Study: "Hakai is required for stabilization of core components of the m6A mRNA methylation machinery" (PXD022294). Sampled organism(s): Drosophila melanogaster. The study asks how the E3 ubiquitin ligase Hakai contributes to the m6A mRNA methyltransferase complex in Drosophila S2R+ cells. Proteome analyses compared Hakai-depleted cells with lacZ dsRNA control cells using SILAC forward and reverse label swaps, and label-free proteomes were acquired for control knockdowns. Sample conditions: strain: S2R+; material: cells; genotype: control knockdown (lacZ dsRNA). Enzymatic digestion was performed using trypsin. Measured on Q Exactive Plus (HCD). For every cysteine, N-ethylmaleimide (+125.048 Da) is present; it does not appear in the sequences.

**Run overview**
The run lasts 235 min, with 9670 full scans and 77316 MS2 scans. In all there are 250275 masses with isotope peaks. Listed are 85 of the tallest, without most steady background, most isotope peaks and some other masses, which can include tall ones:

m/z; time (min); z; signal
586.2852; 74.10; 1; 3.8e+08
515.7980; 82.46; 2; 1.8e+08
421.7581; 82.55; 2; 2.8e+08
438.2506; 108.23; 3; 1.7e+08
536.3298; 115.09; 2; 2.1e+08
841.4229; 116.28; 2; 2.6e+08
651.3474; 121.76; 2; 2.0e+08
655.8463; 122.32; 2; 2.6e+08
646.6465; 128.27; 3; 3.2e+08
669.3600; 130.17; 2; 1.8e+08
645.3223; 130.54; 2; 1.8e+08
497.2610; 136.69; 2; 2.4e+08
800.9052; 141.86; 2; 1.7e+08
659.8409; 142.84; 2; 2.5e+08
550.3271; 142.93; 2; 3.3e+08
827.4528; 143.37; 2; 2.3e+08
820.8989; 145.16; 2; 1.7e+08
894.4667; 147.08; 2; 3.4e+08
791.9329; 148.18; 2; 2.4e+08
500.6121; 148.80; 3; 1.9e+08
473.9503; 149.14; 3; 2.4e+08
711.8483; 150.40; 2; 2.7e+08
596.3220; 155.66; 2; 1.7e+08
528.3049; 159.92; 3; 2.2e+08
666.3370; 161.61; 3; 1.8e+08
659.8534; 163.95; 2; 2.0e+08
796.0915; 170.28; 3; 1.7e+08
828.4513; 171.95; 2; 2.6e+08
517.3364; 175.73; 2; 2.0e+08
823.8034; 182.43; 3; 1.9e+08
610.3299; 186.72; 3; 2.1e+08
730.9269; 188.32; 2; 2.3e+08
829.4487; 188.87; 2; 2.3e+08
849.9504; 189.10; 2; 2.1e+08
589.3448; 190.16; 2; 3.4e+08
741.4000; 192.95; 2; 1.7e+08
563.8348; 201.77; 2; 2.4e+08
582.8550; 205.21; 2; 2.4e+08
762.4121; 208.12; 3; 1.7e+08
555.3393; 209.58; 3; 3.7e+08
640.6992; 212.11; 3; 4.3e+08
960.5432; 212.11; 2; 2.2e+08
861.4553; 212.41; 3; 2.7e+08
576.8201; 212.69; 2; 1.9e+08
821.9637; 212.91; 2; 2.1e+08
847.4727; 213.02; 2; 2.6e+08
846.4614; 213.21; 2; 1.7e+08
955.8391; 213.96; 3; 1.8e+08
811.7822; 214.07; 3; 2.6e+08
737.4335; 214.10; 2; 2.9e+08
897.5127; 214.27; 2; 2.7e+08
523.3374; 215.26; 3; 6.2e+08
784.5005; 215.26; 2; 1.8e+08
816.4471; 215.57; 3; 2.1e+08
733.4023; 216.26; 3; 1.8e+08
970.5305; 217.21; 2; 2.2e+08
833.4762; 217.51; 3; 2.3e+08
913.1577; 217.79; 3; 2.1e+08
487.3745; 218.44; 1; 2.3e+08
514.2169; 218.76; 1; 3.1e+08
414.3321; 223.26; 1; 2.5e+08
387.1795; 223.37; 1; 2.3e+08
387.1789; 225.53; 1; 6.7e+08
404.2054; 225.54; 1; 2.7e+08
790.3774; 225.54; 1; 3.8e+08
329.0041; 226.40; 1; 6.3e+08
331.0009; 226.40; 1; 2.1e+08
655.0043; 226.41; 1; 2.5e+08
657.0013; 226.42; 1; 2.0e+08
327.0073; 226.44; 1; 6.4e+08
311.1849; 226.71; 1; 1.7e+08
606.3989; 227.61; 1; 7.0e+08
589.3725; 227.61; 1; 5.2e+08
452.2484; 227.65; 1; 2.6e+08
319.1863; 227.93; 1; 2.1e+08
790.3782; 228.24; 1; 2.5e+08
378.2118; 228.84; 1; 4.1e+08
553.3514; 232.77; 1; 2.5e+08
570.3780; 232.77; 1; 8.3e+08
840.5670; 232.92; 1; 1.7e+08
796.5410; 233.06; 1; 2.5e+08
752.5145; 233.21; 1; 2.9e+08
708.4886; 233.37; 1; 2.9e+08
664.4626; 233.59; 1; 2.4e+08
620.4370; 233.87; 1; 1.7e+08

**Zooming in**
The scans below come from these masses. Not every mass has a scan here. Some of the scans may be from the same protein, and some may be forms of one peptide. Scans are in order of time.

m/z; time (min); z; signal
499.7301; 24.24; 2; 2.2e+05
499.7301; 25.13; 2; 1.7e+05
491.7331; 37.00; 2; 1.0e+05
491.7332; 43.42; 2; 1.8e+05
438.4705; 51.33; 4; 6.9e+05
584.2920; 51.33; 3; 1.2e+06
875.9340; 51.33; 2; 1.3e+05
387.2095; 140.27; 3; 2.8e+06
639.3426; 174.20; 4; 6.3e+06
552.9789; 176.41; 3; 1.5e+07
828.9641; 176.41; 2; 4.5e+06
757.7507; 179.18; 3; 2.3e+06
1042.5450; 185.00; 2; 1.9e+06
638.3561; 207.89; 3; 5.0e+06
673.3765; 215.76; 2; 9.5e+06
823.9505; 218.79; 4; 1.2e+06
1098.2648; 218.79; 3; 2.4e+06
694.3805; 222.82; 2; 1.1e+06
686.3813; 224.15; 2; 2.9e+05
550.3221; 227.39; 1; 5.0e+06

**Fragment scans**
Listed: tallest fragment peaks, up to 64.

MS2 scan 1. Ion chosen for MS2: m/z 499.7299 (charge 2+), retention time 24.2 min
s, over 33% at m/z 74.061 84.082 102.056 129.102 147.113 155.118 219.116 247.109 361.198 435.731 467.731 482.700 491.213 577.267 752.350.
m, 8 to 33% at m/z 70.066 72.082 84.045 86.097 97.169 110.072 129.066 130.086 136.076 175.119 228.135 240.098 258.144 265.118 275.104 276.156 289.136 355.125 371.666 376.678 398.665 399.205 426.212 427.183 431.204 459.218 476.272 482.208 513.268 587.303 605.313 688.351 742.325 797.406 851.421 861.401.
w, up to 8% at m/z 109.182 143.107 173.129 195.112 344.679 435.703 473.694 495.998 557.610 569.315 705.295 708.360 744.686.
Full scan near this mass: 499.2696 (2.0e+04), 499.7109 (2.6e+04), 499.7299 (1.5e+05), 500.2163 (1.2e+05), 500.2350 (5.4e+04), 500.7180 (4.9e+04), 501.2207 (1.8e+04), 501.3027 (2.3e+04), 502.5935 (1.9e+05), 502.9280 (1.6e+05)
Top hit: M(ox)VM(ox)ETVEK - 99%
Assigned peaks: 72.082 [imm V]; 74.061 [imm T]; 84.045 [imm E-H2O]; 84.082 [imm K-NH3]; 102.056 [imm E]; 129.102 [y1-H2O]; 130.086 [y1-NH3]; 147.113 [y1]; 219.116 [a2]; 247.109 [b2]; 258.144 [y2-H2O]; 276.156 [y2]; 344.679 [y6-CH4SO(2+)]; 376.678 [y6(2+)]; 426.212 [y7(2+)]; 467.731 [precursor-CH4SO(2+)]; 476.272 [y4]; 491.213 [precursor-NH3(2+)]; 587.303 [y5-H2O]; 605.313 [y5]; 688.351 [y6-CH4SO]; 705.295 [b6-H2O]; 752.350 [y6]; 851.421 [y7]

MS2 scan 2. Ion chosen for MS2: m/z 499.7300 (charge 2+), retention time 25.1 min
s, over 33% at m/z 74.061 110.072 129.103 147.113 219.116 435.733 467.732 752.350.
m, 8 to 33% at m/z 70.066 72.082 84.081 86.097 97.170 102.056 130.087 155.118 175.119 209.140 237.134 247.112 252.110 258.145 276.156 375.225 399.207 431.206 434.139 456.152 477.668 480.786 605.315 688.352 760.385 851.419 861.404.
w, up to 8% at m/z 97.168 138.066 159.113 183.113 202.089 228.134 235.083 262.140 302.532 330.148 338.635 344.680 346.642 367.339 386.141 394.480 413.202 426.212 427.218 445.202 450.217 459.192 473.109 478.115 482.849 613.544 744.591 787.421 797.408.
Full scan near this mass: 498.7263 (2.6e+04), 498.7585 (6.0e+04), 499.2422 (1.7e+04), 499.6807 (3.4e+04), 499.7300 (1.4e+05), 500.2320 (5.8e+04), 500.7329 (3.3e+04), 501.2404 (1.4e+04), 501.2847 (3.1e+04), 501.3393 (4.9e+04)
The same precursor as scan 1. The peaks in common include that scan's b2, y1, y2, y5, y6, y7 and y7(2+).
Top hit: M(ox)VM(ox)ETVEK - 99%
Assigned peaks: 72.082 [imm V]; 74.061 [imm T]; 84.081 [imm K-NH3]; 102.056 [imm E]; 129.103 [y1-H2O]; 130.087 [y1-NH3]; 147.113 [y1]; 183.113 [b2-CH4SO]; 219.116 [a2]; 247.112 [b2]; 258.145 [y2-H2O]; 276.156 [y2]; 330.148 [b3-CH4SO]; 375.225 [y3]; 426.212 [y7(2+)]; 459.192 [b4-CH4SO]; 467.732 [precursor-CH4SO(2+)]; 605.315 [y5]; 688.352 [y6-CH4SO]; 752.350 [y6]; 787.421 [y7-CH4SO]; 851.419 [y7]

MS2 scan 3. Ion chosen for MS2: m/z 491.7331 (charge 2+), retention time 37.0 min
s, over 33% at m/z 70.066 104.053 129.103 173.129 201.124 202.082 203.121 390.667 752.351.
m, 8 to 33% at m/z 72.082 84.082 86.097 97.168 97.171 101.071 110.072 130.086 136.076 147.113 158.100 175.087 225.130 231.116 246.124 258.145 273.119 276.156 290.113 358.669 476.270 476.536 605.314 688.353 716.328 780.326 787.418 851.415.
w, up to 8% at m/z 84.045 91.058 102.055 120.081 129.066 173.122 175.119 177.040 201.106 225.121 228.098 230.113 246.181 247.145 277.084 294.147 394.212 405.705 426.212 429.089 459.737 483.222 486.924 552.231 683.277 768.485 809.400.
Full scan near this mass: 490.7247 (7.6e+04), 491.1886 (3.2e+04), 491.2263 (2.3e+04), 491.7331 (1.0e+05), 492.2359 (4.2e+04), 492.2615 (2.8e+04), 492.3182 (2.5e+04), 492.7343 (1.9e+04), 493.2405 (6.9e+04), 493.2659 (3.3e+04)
Compared with scan 1, this peptide measures about 15.99 Da lighter. Recurring here: that scan's y1, y2, y4, y5, y6, y7 and y7(2+). Moved by the same mass: that scan's b2 to 231.116.
Top hit: MVM(ox)ETVEK - 99%
Assigned peaks: 72.082 [imm V]; 84.045 [imm E-H2O]; 84.082 [imm K-NH3]; 102.055 [imm E]; 104.053 [imm M]; 129.103 [y1-H2O]; 130.086 [y1-NH3]; 147.113 [y1]; 203.121 [a2]; 231.116 [b2]; 258.145 [y2-H2O]; 276.156 [y2]; 394.212 [y7-CH4SO(2+)]; 426.212 [y7(2+)]; 459.737 [precursor-CH4SO(2+)]; 476.270 [y4]; 483.222 [precursor-NH3(2+)]; 605.314 [y5]; 688.353 [y6-CH4SO]; 752.351 [y6]; 787.418 [y7-CH4SO]; 851.415 [y7]

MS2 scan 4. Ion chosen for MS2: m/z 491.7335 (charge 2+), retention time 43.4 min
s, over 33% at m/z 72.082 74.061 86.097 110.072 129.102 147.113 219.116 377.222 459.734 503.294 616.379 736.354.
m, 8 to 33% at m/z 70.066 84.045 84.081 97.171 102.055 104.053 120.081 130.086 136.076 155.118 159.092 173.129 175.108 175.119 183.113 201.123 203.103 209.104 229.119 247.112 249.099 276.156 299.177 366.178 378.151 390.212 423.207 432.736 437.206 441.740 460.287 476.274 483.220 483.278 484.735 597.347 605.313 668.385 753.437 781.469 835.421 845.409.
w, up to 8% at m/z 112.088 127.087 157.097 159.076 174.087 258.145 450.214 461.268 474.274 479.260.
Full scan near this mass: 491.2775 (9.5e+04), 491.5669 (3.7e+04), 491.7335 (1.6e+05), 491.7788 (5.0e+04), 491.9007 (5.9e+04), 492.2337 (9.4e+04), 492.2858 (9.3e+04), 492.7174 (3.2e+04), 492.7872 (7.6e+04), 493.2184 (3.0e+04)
The same precursor as scan 3, but 6 min later. A modification may sit on another residue here, which would move the fragments between the two sites. The peaks in common include scan 3's y1, y2, y4 and y5.
Top hit: M(ox)VMETVEK - 99%
Assigned peaks: 72.082 [imm V]; 74.061 [imm T]; 84.045 [imm E-H2O]; 84.081 [imm K-NH3]; 102.055 [imm E]; 104.053 [imm M]; 129.102 [y1-H2O]; 130.086 [y1-NH3]; 147.113 [y1]; 183.113 [b2-CH4SO]; 219.116 [a2]; 247.112 [b2]; 258.145 [y2-H2O]; 276.156 [y2]; 378.151 [b3]; 459.734 [precursor-CH4SO(2+)]; 476.274 [y4]; 483.220 [precursor-NH3(2+)]; 605.313 [y5]; 736.354 [y6]; 835.421 [y7]

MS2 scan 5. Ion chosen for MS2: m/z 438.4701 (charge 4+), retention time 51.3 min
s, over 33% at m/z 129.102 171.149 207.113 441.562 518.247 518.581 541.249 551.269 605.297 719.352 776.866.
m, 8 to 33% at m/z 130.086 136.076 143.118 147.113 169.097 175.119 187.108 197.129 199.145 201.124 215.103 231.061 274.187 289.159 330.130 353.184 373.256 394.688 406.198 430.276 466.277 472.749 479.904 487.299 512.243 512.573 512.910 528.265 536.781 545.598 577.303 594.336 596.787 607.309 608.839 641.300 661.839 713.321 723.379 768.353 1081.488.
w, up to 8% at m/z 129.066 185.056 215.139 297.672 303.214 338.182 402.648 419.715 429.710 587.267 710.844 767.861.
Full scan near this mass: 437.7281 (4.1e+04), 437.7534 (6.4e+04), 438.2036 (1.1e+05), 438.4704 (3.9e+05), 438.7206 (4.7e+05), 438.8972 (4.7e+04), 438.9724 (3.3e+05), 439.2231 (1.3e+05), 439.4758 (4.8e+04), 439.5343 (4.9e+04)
Top hit: VVDDLKDENEQYRK - 99%
Assigned peaks: 129.102 [y1-H2O]; 130.086 [y1-NH3]; 136.076 [imm Y]; 147.113 [y1]; 171.149 [a2]; 187.108 [internal VD-CO]; 199.145 [b2]; 215.103 [internal VD]; 231.061 [internal DD]; 289.159 [y4-NH3(2+)]; 297.672 [y4(2+)]; 303.214 [y2]; 330.130 [internal VDD]; 353.184 [y5-H2O(2+)]; 441.562 [y10(3+)]; 466.277 [y3]; 479.904 [y11(3+)]; 518.247 [y12(3+)]; 518.581 [y12(3+) isotope]; 541.249 [y8(2+)]; 551.269 [y13(3+)]; 594.336 [y4]; 596.787 [y9-NH3(2+)]; 605.297 [y9(2+)]; 661.839 [y10(2+)]; 710.844 [y11-NH3(2+)]; 719.352 [y11(2+)]; 723.379 [y5]; 767.861 [y12-H2O(2+)]; 768.353 [y12-NH3(2+)]; 776.866 [y12(2+)]; 1081.488 [y8]

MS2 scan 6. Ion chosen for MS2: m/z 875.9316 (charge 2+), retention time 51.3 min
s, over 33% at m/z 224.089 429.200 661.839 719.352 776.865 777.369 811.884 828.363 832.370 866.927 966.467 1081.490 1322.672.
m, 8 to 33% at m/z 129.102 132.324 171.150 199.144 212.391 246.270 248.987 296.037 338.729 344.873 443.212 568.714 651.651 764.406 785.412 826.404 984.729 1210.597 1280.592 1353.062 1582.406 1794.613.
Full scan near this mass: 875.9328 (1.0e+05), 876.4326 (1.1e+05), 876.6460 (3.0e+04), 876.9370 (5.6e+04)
Same neutral mass as scan 5, in a different charge state and at about the same time. Recurring here: that scan's b2, y8, y10(2+), y11(2+) and y12(2+).
Top hit: VVDDLKDENEQYRK - 90%
Assigned peaks: 129.102 [y1-H2O]; 171.150 [a2]; 199.144 [b2]; 429.200 [b4]; 443.212 [internal VDDL]; 661.839 [y10(2+)]; 719.352 [y11(2+)]; 776.865 [y12(2+)]; 777.369 [y12(2+) isotope]; 785.412 [b7]; 826.404 [y13(2+)]; 866.927 [precursor-H2O(2+)]; 966.467 [y7]; 1081.490 [y8]; 1322.672 [y10]

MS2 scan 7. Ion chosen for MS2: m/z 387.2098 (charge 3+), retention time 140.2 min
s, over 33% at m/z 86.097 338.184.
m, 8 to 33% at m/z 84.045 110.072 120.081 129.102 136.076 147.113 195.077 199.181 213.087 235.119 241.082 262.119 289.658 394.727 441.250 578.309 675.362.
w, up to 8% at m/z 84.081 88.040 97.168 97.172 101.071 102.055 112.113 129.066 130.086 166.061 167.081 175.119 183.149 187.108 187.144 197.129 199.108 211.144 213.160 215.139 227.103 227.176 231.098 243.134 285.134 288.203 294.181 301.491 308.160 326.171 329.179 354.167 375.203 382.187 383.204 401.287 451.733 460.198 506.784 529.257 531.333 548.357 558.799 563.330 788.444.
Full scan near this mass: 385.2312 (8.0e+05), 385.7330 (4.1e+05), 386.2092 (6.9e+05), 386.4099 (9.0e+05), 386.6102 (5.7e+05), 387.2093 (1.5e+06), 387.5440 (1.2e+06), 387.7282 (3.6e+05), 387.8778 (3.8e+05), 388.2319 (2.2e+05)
Top hit: EEILPHFFK - 99%
Assigned peaks: 84.045 [imm E-H2O]; 84.081 [imm K-NH3]; 86.097 [imm L/I]; 102.055 [a1]; 110.072 [imm H]; 120.081 [imm F]; 129.102 [y1-H2O]; 130.086 [y1-NH3]; 147.113 [y1]; 183.149 [internal LP-CO]; 199.181 [internal IL-CO]; 211.144 [internal LP]; 215.139 [internal EI-CO]; 227.176 [internal IL]; 231.098 [a2]; 235.119 [internal PH]; 241.082 [b2-H2O]; 243.134 [internal EI]; 285.134 [internal HF]; 289.658 [y4(2+)]; 294.181 [y2]; 338.184 [y5(2+)]; 354.167 [b3-H2O]; 382.187 [internal PHF]; 394.727 [y6(2+)]; 441.250 [y3]; 506.784 [y8-H2O(2+)]; 529.257 [internal PHFF]; 578.309 [y4]; 675.362 [y5]; 788.444 [y6]

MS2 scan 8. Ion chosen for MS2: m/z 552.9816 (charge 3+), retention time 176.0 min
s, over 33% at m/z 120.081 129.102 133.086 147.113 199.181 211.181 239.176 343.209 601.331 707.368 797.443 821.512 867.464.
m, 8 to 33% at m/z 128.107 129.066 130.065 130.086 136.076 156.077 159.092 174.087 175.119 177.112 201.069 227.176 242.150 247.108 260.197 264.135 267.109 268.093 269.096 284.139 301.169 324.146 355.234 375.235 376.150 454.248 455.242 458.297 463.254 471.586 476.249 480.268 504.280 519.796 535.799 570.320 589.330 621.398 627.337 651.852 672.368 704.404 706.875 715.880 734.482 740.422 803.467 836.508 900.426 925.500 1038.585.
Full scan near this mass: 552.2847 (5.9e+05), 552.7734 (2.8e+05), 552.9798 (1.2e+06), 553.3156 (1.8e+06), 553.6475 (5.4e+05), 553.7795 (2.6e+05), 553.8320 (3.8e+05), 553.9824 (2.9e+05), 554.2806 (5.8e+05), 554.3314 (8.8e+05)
Top hit: ILQYTLQGLFHPAR - 99%
Assigned peaks: 120.081 [imm F]; 136.076 [imm Y]; 175.119 [y1]; 199.181 [a2]; 227.176 [b2]; 242.150 [internal LQ]; 343.209 [y3]; 355.234 [b3]; 455.242 [internal GLFH]; 463.254 [y8(2+)]; 480.268 [y4]; 519.796 [y9(2+)]; 570.320 [y10(2+)]; 601.331 [b5-H2O]; 627.337 [y5]; 651.852 [y11(2+)]; 706.875 [y12-H2O(2+)]; 707.368 [y12-NH3(2+)]; 715.880 [y12(2+)]; 740.422 [y6]; 797.443 [y7]; 925.500 [y8]; 1038.585 [y9]

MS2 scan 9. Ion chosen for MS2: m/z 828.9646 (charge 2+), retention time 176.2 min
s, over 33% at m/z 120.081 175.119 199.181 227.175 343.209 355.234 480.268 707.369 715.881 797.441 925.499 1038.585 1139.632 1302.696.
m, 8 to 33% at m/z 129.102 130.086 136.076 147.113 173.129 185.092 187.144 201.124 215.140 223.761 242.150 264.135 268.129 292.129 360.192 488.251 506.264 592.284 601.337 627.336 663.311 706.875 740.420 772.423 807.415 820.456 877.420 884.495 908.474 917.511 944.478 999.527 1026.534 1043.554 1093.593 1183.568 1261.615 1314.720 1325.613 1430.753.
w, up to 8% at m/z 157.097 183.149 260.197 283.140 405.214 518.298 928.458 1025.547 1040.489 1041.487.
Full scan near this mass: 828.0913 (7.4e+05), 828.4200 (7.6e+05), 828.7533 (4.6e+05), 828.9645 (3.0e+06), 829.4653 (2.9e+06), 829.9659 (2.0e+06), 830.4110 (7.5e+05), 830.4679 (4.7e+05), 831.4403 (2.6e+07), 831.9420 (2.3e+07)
The same neutral mass as scan 8, in a different charge state and at about the same time. Shared peaks include scan 8's y3, y4, y5, y6, y7, y8, y9 and y12(2+).
Top hit: ILQYTLQGLFHPAR - 99%
Assigned peaks: 120.081 [imm F]; 136.076 [imm Y]; 175.119 [y1]; 187.144 [internal TL-CO]; 199.181 [a2]; 215.140 [internal TL]; 227.175 [b2]; 242.150 [internal LQ]; 264.135 [internal QY-CO]; 292.129 [internal QY]; 343.209 [y3]; 355.234 [b3]; 405.214 [internal LQY]; 480.268 [y4]; 506.264 [internal LQYT]; 518.298 [b4]; 601.337 [b5-H2O]; 627.336 [y5]; 706.875 [y12-H2O(2+)]; 707.369 [y12-NH3(2+)]; 715.881 [y12(2+)]; 740.420 [y6]; 772.423 [y13(2+)]; 797.441 [y7]; 820.456 [precursor-NH3(2+)]; 908.474 [y8-NH3]; 917.511 [b8]; 925.499 [y8]; 1038.585 [y9]; 1139.632 [y10]; 1302.696 [y11]; 1314.720 [b11]; 1430.753 [y12]

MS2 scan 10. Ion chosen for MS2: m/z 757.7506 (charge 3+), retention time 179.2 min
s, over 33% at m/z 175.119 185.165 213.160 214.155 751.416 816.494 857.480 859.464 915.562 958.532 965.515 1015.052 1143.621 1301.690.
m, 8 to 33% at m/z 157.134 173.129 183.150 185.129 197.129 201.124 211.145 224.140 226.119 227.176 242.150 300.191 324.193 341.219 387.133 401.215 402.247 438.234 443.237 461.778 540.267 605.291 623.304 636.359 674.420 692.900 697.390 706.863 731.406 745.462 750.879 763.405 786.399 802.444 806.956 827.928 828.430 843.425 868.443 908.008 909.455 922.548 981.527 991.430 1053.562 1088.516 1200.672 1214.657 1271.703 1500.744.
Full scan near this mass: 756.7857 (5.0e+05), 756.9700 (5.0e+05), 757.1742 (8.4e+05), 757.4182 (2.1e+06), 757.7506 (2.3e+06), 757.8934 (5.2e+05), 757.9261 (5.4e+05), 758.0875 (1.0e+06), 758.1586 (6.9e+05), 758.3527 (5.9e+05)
Top hit: QLVDTTVEIANKVGASEIINR selected as M+1 - 99%
Assigned peaks: 157.134 [internal IA-CO]; 173.129 [internal TV-CO]; 175.119 [y1]; 185.129 [internal IA]; 185.165 [internal LV-CO]; 201.124 [internal TV]; 213.160 [internal LV]; 214.155 [a2]; 224.140 [b2-H2O]; 227.176 [internal II]; 242.150 [b2]; 324.193 [b3-NH3]; 341.219 [b3]; 402.247 [y3]; 438.234 [b4-H2O]; 540.267 [b5-NH3]; 636.359 [y12(2+)]; 692.900 [y13(2+)]; 697.390 [b13-H2O(2+)]; 731.406 [y6]; 751.416 [precursor-H2O(3+)]; 802.444 [y7]; 806.956 [y15(2+)]; 857.480 [y16(2+)]; 859.464 [y8]; 868.443 [b8-H2O]; 908.008 [y17(2+)]; 958.532 [y9]; 965.515 [y18(2+)]; 981.527 [b9-H2O]; 1015.052 [y19(2+)]; 1200.672 [y11]; 1271.703 [y12]

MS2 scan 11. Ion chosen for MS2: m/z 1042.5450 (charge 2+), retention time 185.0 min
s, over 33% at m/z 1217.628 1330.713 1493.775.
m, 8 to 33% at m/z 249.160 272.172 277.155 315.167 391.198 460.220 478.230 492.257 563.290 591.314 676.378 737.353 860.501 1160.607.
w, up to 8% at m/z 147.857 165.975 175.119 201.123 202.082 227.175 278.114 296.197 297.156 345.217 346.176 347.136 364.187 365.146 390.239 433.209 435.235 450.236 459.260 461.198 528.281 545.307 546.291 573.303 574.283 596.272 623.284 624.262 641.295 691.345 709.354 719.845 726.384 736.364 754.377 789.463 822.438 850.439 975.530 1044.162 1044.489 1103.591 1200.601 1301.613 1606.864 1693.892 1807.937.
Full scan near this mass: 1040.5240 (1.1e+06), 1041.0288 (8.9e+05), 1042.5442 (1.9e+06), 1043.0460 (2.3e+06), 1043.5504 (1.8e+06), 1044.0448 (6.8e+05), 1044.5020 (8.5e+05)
Top hit: IYNSLYIGGQDALIAGYPR - 99%
Assigned peaks: 175.119 [y1]; 201.123 [internal SL]; 202.082 [internal NS]; 227.175 [internal LI]; 249.160 [a2]; 272.172 [y2]; 277.155 [b2]; 278.114 [internal YN]; 297.156 [internal NSL-H2O]; 315.167 [internal NSL]; 346.176 [internal SLY-H2O]; 347.136 [internal YNS-H2O]; 364.187 [internal SLY]; 365.146 [internal YNS]; 390.239 [internal LYI]; 391.198 [b3]; 435.235 [y3]; 450.236 [a4]; 460.220 [b4-H2O]; 461.198 [b4-NH3]; 478.230 [b4]; 492.257 [y4]; 563.290 [y5]; 573.303 [b5-H2O]; 574.283 [b5-NH3]; 591.314 [b5]; 676.378 [y6]; 726.384 [a6]; 736.364 [b6-H2O]; 737.353 [b6-NH3]; 754.377 [b6]; 789.463 [y7]; 850.439 [b7-NH3]; 860.501 [y8]; 975.530 [y9]; 1103.591 [y10]; 1160.607 [y11]; 1200.601 [y12-NH3]; 1217.628 [y12]; 1330.713 [y13]; 1493.775 [y14]; 1606.864 [y15]; 1693.892 [y16]; 1807.937 [y17]

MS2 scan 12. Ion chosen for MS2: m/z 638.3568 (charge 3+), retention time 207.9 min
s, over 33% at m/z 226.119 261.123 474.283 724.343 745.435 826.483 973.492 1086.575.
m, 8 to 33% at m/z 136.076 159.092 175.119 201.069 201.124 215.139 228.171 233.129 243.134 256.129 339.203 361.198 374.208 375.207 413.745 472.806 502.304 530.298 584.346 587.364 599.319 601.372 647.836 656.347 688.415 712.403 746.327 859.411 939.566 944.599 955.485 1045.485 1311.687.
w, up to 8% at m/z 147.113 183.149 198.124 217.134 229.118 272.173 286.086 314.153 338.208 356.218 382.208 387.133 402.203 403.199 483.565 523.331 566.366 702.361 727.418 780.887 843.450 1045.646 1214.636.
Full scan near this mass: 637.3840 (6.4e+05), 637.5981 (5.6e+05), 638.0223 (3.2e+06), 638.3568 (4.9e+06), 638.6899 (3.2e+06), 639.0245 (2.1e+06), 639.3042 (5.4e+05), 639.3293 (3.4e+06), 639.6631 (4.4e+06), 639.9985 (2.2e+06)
Top hit: VKPYLPQICGTILWR selected as M+1 - 99%
Assigned peaks: 136.076 [imm Y]; 159.092 [imm W]; 175.119 [y1]; 198.124 [internal PQ-CO]; 215.139 [internal TI]; 226.119 [internal PQ]; 228.171 [b2]; 233.129 [internal PY-CO]; 261.123 [internal PY]; 286.086 [internal CG]; 339.203 [internal LPQ]; 361.198 [y2]; 374.208 [internal PYL]; 387.133 [internal CGT]; 413.745 [b7(2+)]; 474.283 [y3]; 502.304 [internal KPYL]; 584.346 [b5-NH3]; 587.364 [y4]; 599.319 [internal PYLPQ]; 601.372 [b5]; 647.836 [y10-NH3(2+)]; 656.347 [y10(2+)]; 688.415 [y5]; 712.403 [internal PYLPQI]; 727.418 [y6-H2O]; 745.435 [y6]; 826.483 [b7]; 939.566 [b8]; 955.485 [y7-H2O]; 973.492 [y7]; 1086.575 [y8]; 1214.636 [y9]; 1311.687 [y10]

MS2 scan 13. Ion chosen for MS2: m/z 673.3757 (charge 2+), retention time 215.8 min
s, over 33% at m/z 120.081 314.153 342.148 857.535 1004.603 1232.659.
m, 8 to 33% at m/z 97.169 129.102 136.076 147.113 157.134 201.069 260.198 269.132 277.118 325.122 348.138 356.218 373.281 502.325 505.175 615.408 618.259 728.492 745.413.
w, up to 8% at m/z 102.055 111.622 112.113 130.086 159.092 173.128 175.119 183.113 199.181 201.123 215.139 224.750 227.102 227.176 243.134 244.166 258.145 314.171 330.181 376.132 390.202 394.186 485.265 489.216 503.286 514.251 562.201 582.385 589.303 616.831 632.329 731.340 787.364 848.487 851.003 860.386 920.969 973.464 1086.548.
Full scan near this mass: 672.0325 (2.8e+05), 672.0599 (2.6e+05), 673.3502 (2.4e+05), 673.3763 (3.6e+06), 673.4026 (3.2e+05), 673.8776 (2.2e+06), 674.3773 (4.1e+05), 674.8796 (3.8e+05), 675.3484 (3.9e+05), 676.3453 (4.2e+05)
Top hit: ICFELLELLK - 99%
Assigned peaks: 102.055 [imm E]; 120.081 [imm F]; 129.102 [y1-H2O]; 130.086 [y1-NH3]; 147.113 [y1]; 199.181 [internal LL-CO]; 215.139 [internal EL-CO]; 227.176 [internal LL]; 243.134 [internal EL]; 260.198 [y2]; 277.118 [internal FE]; 314.153 [a2]; 342.148 [b2]; 348.138 [internal CF-CO]; 356.218 [internal ELL]; 373.281 [y3]; 376.132 [internal CF]; 390.202 [internal FEL]; 489.216 [b3]; 502.325 [y4]; 503.286 [internal FELL]; 505.175 [internal CFE]; 615.408 [y5]; 616.831 [y9(2+)]; 618.259 [b4]; 728.492 [y6]; 731.340 [b5]; 857.535 [y7]; 973.464 [b7]; 1004.603 [y8]; 1086.548 [b8]; 1232.659 [y9]

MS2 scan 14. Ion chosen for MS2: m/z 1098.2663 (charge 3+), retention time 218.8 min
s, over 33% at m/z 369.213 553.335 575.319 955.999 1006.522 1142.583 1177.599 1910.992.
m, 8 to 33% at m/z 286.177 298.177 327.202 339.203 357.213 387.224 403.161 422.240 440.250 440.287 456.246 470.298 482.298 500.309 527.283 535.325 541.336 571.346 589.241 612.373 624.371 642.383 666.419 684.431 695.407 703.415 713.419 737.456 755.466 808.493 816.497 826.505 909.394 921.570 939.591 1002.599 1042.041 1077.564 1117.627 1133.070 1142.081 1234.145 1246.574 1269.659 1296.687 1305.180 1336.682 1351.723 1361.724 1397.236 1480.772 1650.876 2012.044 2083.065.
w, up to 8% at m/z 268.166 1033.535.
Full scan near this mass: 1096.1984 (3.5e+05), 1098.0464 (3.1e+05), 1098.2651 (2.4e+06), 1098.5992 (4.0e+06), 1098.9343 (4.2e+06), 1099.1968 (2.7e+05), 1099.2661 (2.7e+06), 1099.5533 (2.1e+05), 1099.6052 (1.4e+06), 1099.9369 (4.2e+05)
Top hit: TITALAIAALAEAATPYGIESFDSVLKPLW(diox)K - 85%
Assigned peaks: 268.166 [internal ITA-H2O]; 286.177 [internal ITA]; 298.177 [b3-H2O]; 327.202 [internal AIAA]; 357.213 [internal TALA]; 369.213 [b4-H2O]; 387.224 [b4]; 482.298 [b5-H2O]; 500.309 [b5]; 553.335 [b6-H2O]; 571.346 [b6]; 575.319 [y4]; 666.419 [b7-H2O]; 684.431 [b7]; 703.415 [y5]; 737.456 [b8-H2O]; 755.466 [b8]; 808.493 [b9-H2O]; 816.497 [y6]; 826.505 [b9]; 921.570 [b10-H2O]; 939.591 [b10]; 955.999 [y16(2+)]; 1002.599 [y8]; 1006.522 [y17(2+)]; 1033.535 [y18-NH3(2+)]; 1042.041 [y18(2+)]; 1077.564 [y19(2+)]; 1117.627 [y9]; 1133.070 [y20-H2O(2+)]; 1142.081 [y20(2+)]; 1142.583 [y20(2+) isotope]; 1177.599 [y21(2+)]; 1234.145 [y22(2+)]; 1269.659 [y23(2+)]; 1305.180 [y24(2+)]; 1351.723 [y11]; 1361.724 [y25(2+)]; 1397.236 [y26(2+)]; 1480.772 [y12]; 1650.876 [y14]; 1910.992 [y16]; 2012.044 [y17]; 2083.065 [y18]

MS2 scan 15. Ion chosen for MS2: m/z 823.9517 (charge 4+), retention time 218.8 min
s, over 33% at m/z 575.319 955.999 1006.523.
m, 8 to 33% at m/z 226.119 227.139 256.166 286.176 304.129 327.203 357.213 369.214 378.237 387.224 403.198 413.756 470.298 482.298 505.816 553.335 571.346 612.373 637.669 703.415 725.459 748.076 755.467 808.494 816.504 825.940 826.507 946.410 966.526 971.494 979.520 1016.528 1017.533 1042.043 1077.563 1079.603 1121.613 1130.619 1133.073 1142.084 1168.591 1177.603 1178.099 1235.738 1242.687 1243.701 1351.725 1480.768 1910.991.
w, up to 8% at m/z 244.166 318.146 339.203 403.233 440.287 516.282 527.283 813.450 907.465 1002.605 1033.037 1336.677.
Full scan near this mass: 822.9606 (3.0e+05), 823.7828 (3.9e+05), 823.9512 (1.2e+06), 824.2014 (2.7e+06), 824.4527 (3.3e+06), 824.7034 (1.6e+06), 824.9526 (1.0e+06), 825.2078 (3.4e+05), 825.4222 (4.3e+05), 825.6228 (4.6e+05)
The same neutral mass as scan 14, at another charge and at about the same time. The peaks in common include scan 14's y12, y16, y16(2+), y17(2+), y18(2+), y19(2+), y20(2+) and y21(2+).
Top hit: TITALAIAALAEAATPYGIESFDSVLKPLW(diox)K - 85%
Assigned peaks: 256.166 [internal ALA]; 286.176 [internal ITA]; 318.146 [internal PYG]; 327.203 [internal AIAA]; 357.213 [internal TALA]; 369.214 [b4-H2O]; 387.224 [b4]; 482.298 [b5-H2O]; 553.335 [b6-H2O]; 571.346 [b6]; 575.319 [y4]; 637.669 [y16(3+)]; 703.415 [y5]; 755.467 [b8]; 808.494 [b9-H2O]; 816.504 [y6]; 825.940 [y14(2+)]; 826.507 [b9]; 907.465 [y15(2+)]; 955.999 [y16(2+)]; 1002.605 [y8]; 1006.523 [y17(2+)]; 1033.037 [y18-H2O(2+)]; 1042.043 [y18(2+)]; 1077.563 [y19(2+)]; 1133.073 [y20-H2O(2+)]; 1142.084 [y20(2+)]; 1168.591 [y21-H2O(2+)]; 1177.603 [y21(2+)]; 1178.099 [y21(2+) isotope]; 1351.725 [y11]; 1480.768 [y12]; 1910.991 [y16]

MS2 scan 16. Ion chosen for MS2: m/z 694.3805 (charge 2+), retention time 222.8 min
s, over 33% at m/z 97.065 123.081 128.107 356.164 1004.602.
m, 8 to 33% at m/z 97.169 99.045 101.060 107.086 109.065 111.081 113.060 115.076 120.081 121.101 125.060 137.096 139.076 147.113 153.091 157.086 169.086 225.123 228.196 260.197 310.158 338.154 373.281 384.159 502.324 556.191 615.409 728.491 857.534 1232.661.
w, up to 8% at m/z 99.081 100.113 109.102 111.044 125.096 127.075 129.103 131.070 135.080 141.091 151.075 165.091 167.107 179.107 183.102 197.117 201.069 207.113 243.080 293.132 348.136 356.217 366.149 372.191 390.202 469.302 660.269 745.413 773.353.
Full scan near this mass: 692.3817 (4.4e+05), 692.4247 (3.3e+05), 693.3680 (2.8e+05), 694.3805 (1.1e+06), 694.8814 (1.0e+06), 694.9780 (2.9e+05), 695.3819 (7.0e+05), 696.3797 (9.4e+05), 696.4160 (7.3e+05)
Relative to scan 13, the neutral mass is about 42.01 Da heavier. Recurring here: scan 13's y2, y3, y4, y5, y6, y7, y8 and y9. Shifted by that mass: scan 13's b2 to 384.159, b4 to 660.269, b5 to 773.353.
Top hit: (ac)-ICFELLELLK - 80%
Assigned peaks: 120.081 [imm F]; 128.107 [a1]; 129.103 [y1-H2O]; 147.113 [y1]; 260.197 [y2]; 356.164 [a2]; 356.217 [internal ELL]; 366.149 [b2-H2O]; 372.191 [internal FEL-H2O]; 373.281 [y3]; 384.159 [b2]; 390.202 [internal FEL]; 469.302 [internal LLEL]; 502.324 [y4]; 615.409 [y5]; 660.269 [b4]; 728.491 [y6]; 773.353 [b5]; 857.534 [y7]; 1004.602 [y8]; 1232.661 [y9]

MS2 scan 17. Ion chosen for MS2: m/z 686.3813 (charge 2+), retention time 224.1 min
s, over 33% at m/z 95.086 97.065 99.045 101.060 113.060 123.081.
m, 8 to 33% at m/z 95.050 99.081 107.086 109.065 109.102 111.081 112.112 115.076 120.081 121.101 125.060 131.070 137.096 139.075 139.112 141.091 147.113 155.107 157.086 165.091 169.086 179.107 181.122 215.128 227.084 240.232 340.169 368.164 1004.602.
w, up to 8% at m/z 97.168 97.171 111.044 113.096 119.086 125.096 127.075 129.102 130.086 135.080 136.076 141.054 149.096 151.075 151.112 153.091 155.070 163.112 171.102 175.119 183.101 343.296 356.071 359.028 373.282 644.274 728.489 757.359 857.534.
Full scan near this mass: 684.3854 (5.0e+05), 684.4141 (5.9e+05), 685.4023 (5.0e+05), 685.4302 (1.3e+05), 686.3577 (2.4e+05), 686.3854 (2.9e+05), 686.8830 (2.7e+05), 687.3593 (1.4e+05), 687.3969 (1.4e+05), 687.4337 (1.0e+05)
Top hit: (+26)-ICFELLELLK - 40%
Assigned peaks: 112.112 [a1]; 120.081 [imm F]; 129.102 [y1-H2O]; 130.086 [y1-NH3]; 147.113 [y1]; 340.169 [a2]; 368.164 [b2]; 373.282 [y3]; 644.274 [b4]; 728.489 [y6]; 757.359 [b5]; 857.534 [y7]; 1004.602 [y8]

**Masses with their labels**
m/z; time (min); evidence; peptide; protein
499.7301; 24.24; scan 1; M(ox)VM(ox)ETVEK; Sf3b1
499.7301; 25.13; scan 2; M(ox)VM(ox)ETVEK; Sf3b1
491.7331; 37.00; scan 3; MVM(ox)ETVEK; Sf3b1
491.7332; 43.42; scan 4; M(ox)VMETVEK; Sf3b1
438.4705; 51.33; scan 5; VVDDLKDENEQYRK; Sf3b1
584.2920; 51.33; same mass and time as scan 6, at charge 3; VVDDLKDENEQYRK; Sf3b1
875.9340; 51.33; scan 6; VVDDLKDENEQYRK; Sf3b1
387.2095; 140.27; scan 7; EEILPHFFK; Sf3b1
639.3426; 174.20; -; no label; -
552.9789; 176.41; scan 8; ILQYTLQGLFHPAR; Sf3b1
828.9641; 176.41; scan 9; ILQYTLQGLFHPAR; Sf3b1
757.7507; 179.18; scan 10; QLVDTTVEIANKVGASEIINR selected as M+1; Sf3b1
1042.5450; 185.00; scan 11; IYNSLYIGGQDALIAGYPR; Sf3b1
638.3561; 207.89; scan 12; VKPYLPQICGTILWR selected as M+1; Sf3b1
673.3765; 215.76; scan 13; ICFELLELLK; Sf3b1
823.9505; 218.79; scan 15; TITALAIAALAEAATPYGIESFDSVLKPLW(diox)K; Sf3b1
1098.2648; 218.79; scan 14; TITALAIAALAEAATPYGIESFDSVLKPLW(diox)K; Sf3b1
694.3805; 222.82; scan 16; (ac)-ICFELLELLK (uncertain); Sf3b1, if the peptide is right
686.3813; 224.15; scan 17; (+26)-ICFELLELLK (only a guess); Sf3b1, if the peptide is right
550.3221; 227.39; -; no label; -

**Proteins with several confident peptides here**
- Scans 1, 2, 3, 4, 5, 6, 7, 8, 9, 10, 11, 12, 13, 14 and 15: 9 peptides of Splicing factor 3B subunit 1 (Sf3b1, Q9VPR5). These scans cover residues 739-769, 844-852, 868-910, 961-975, 1094-1103, 1282-1295 and 1304-1322 of its 1340 residues. Scans 16 and 17 may belong here too.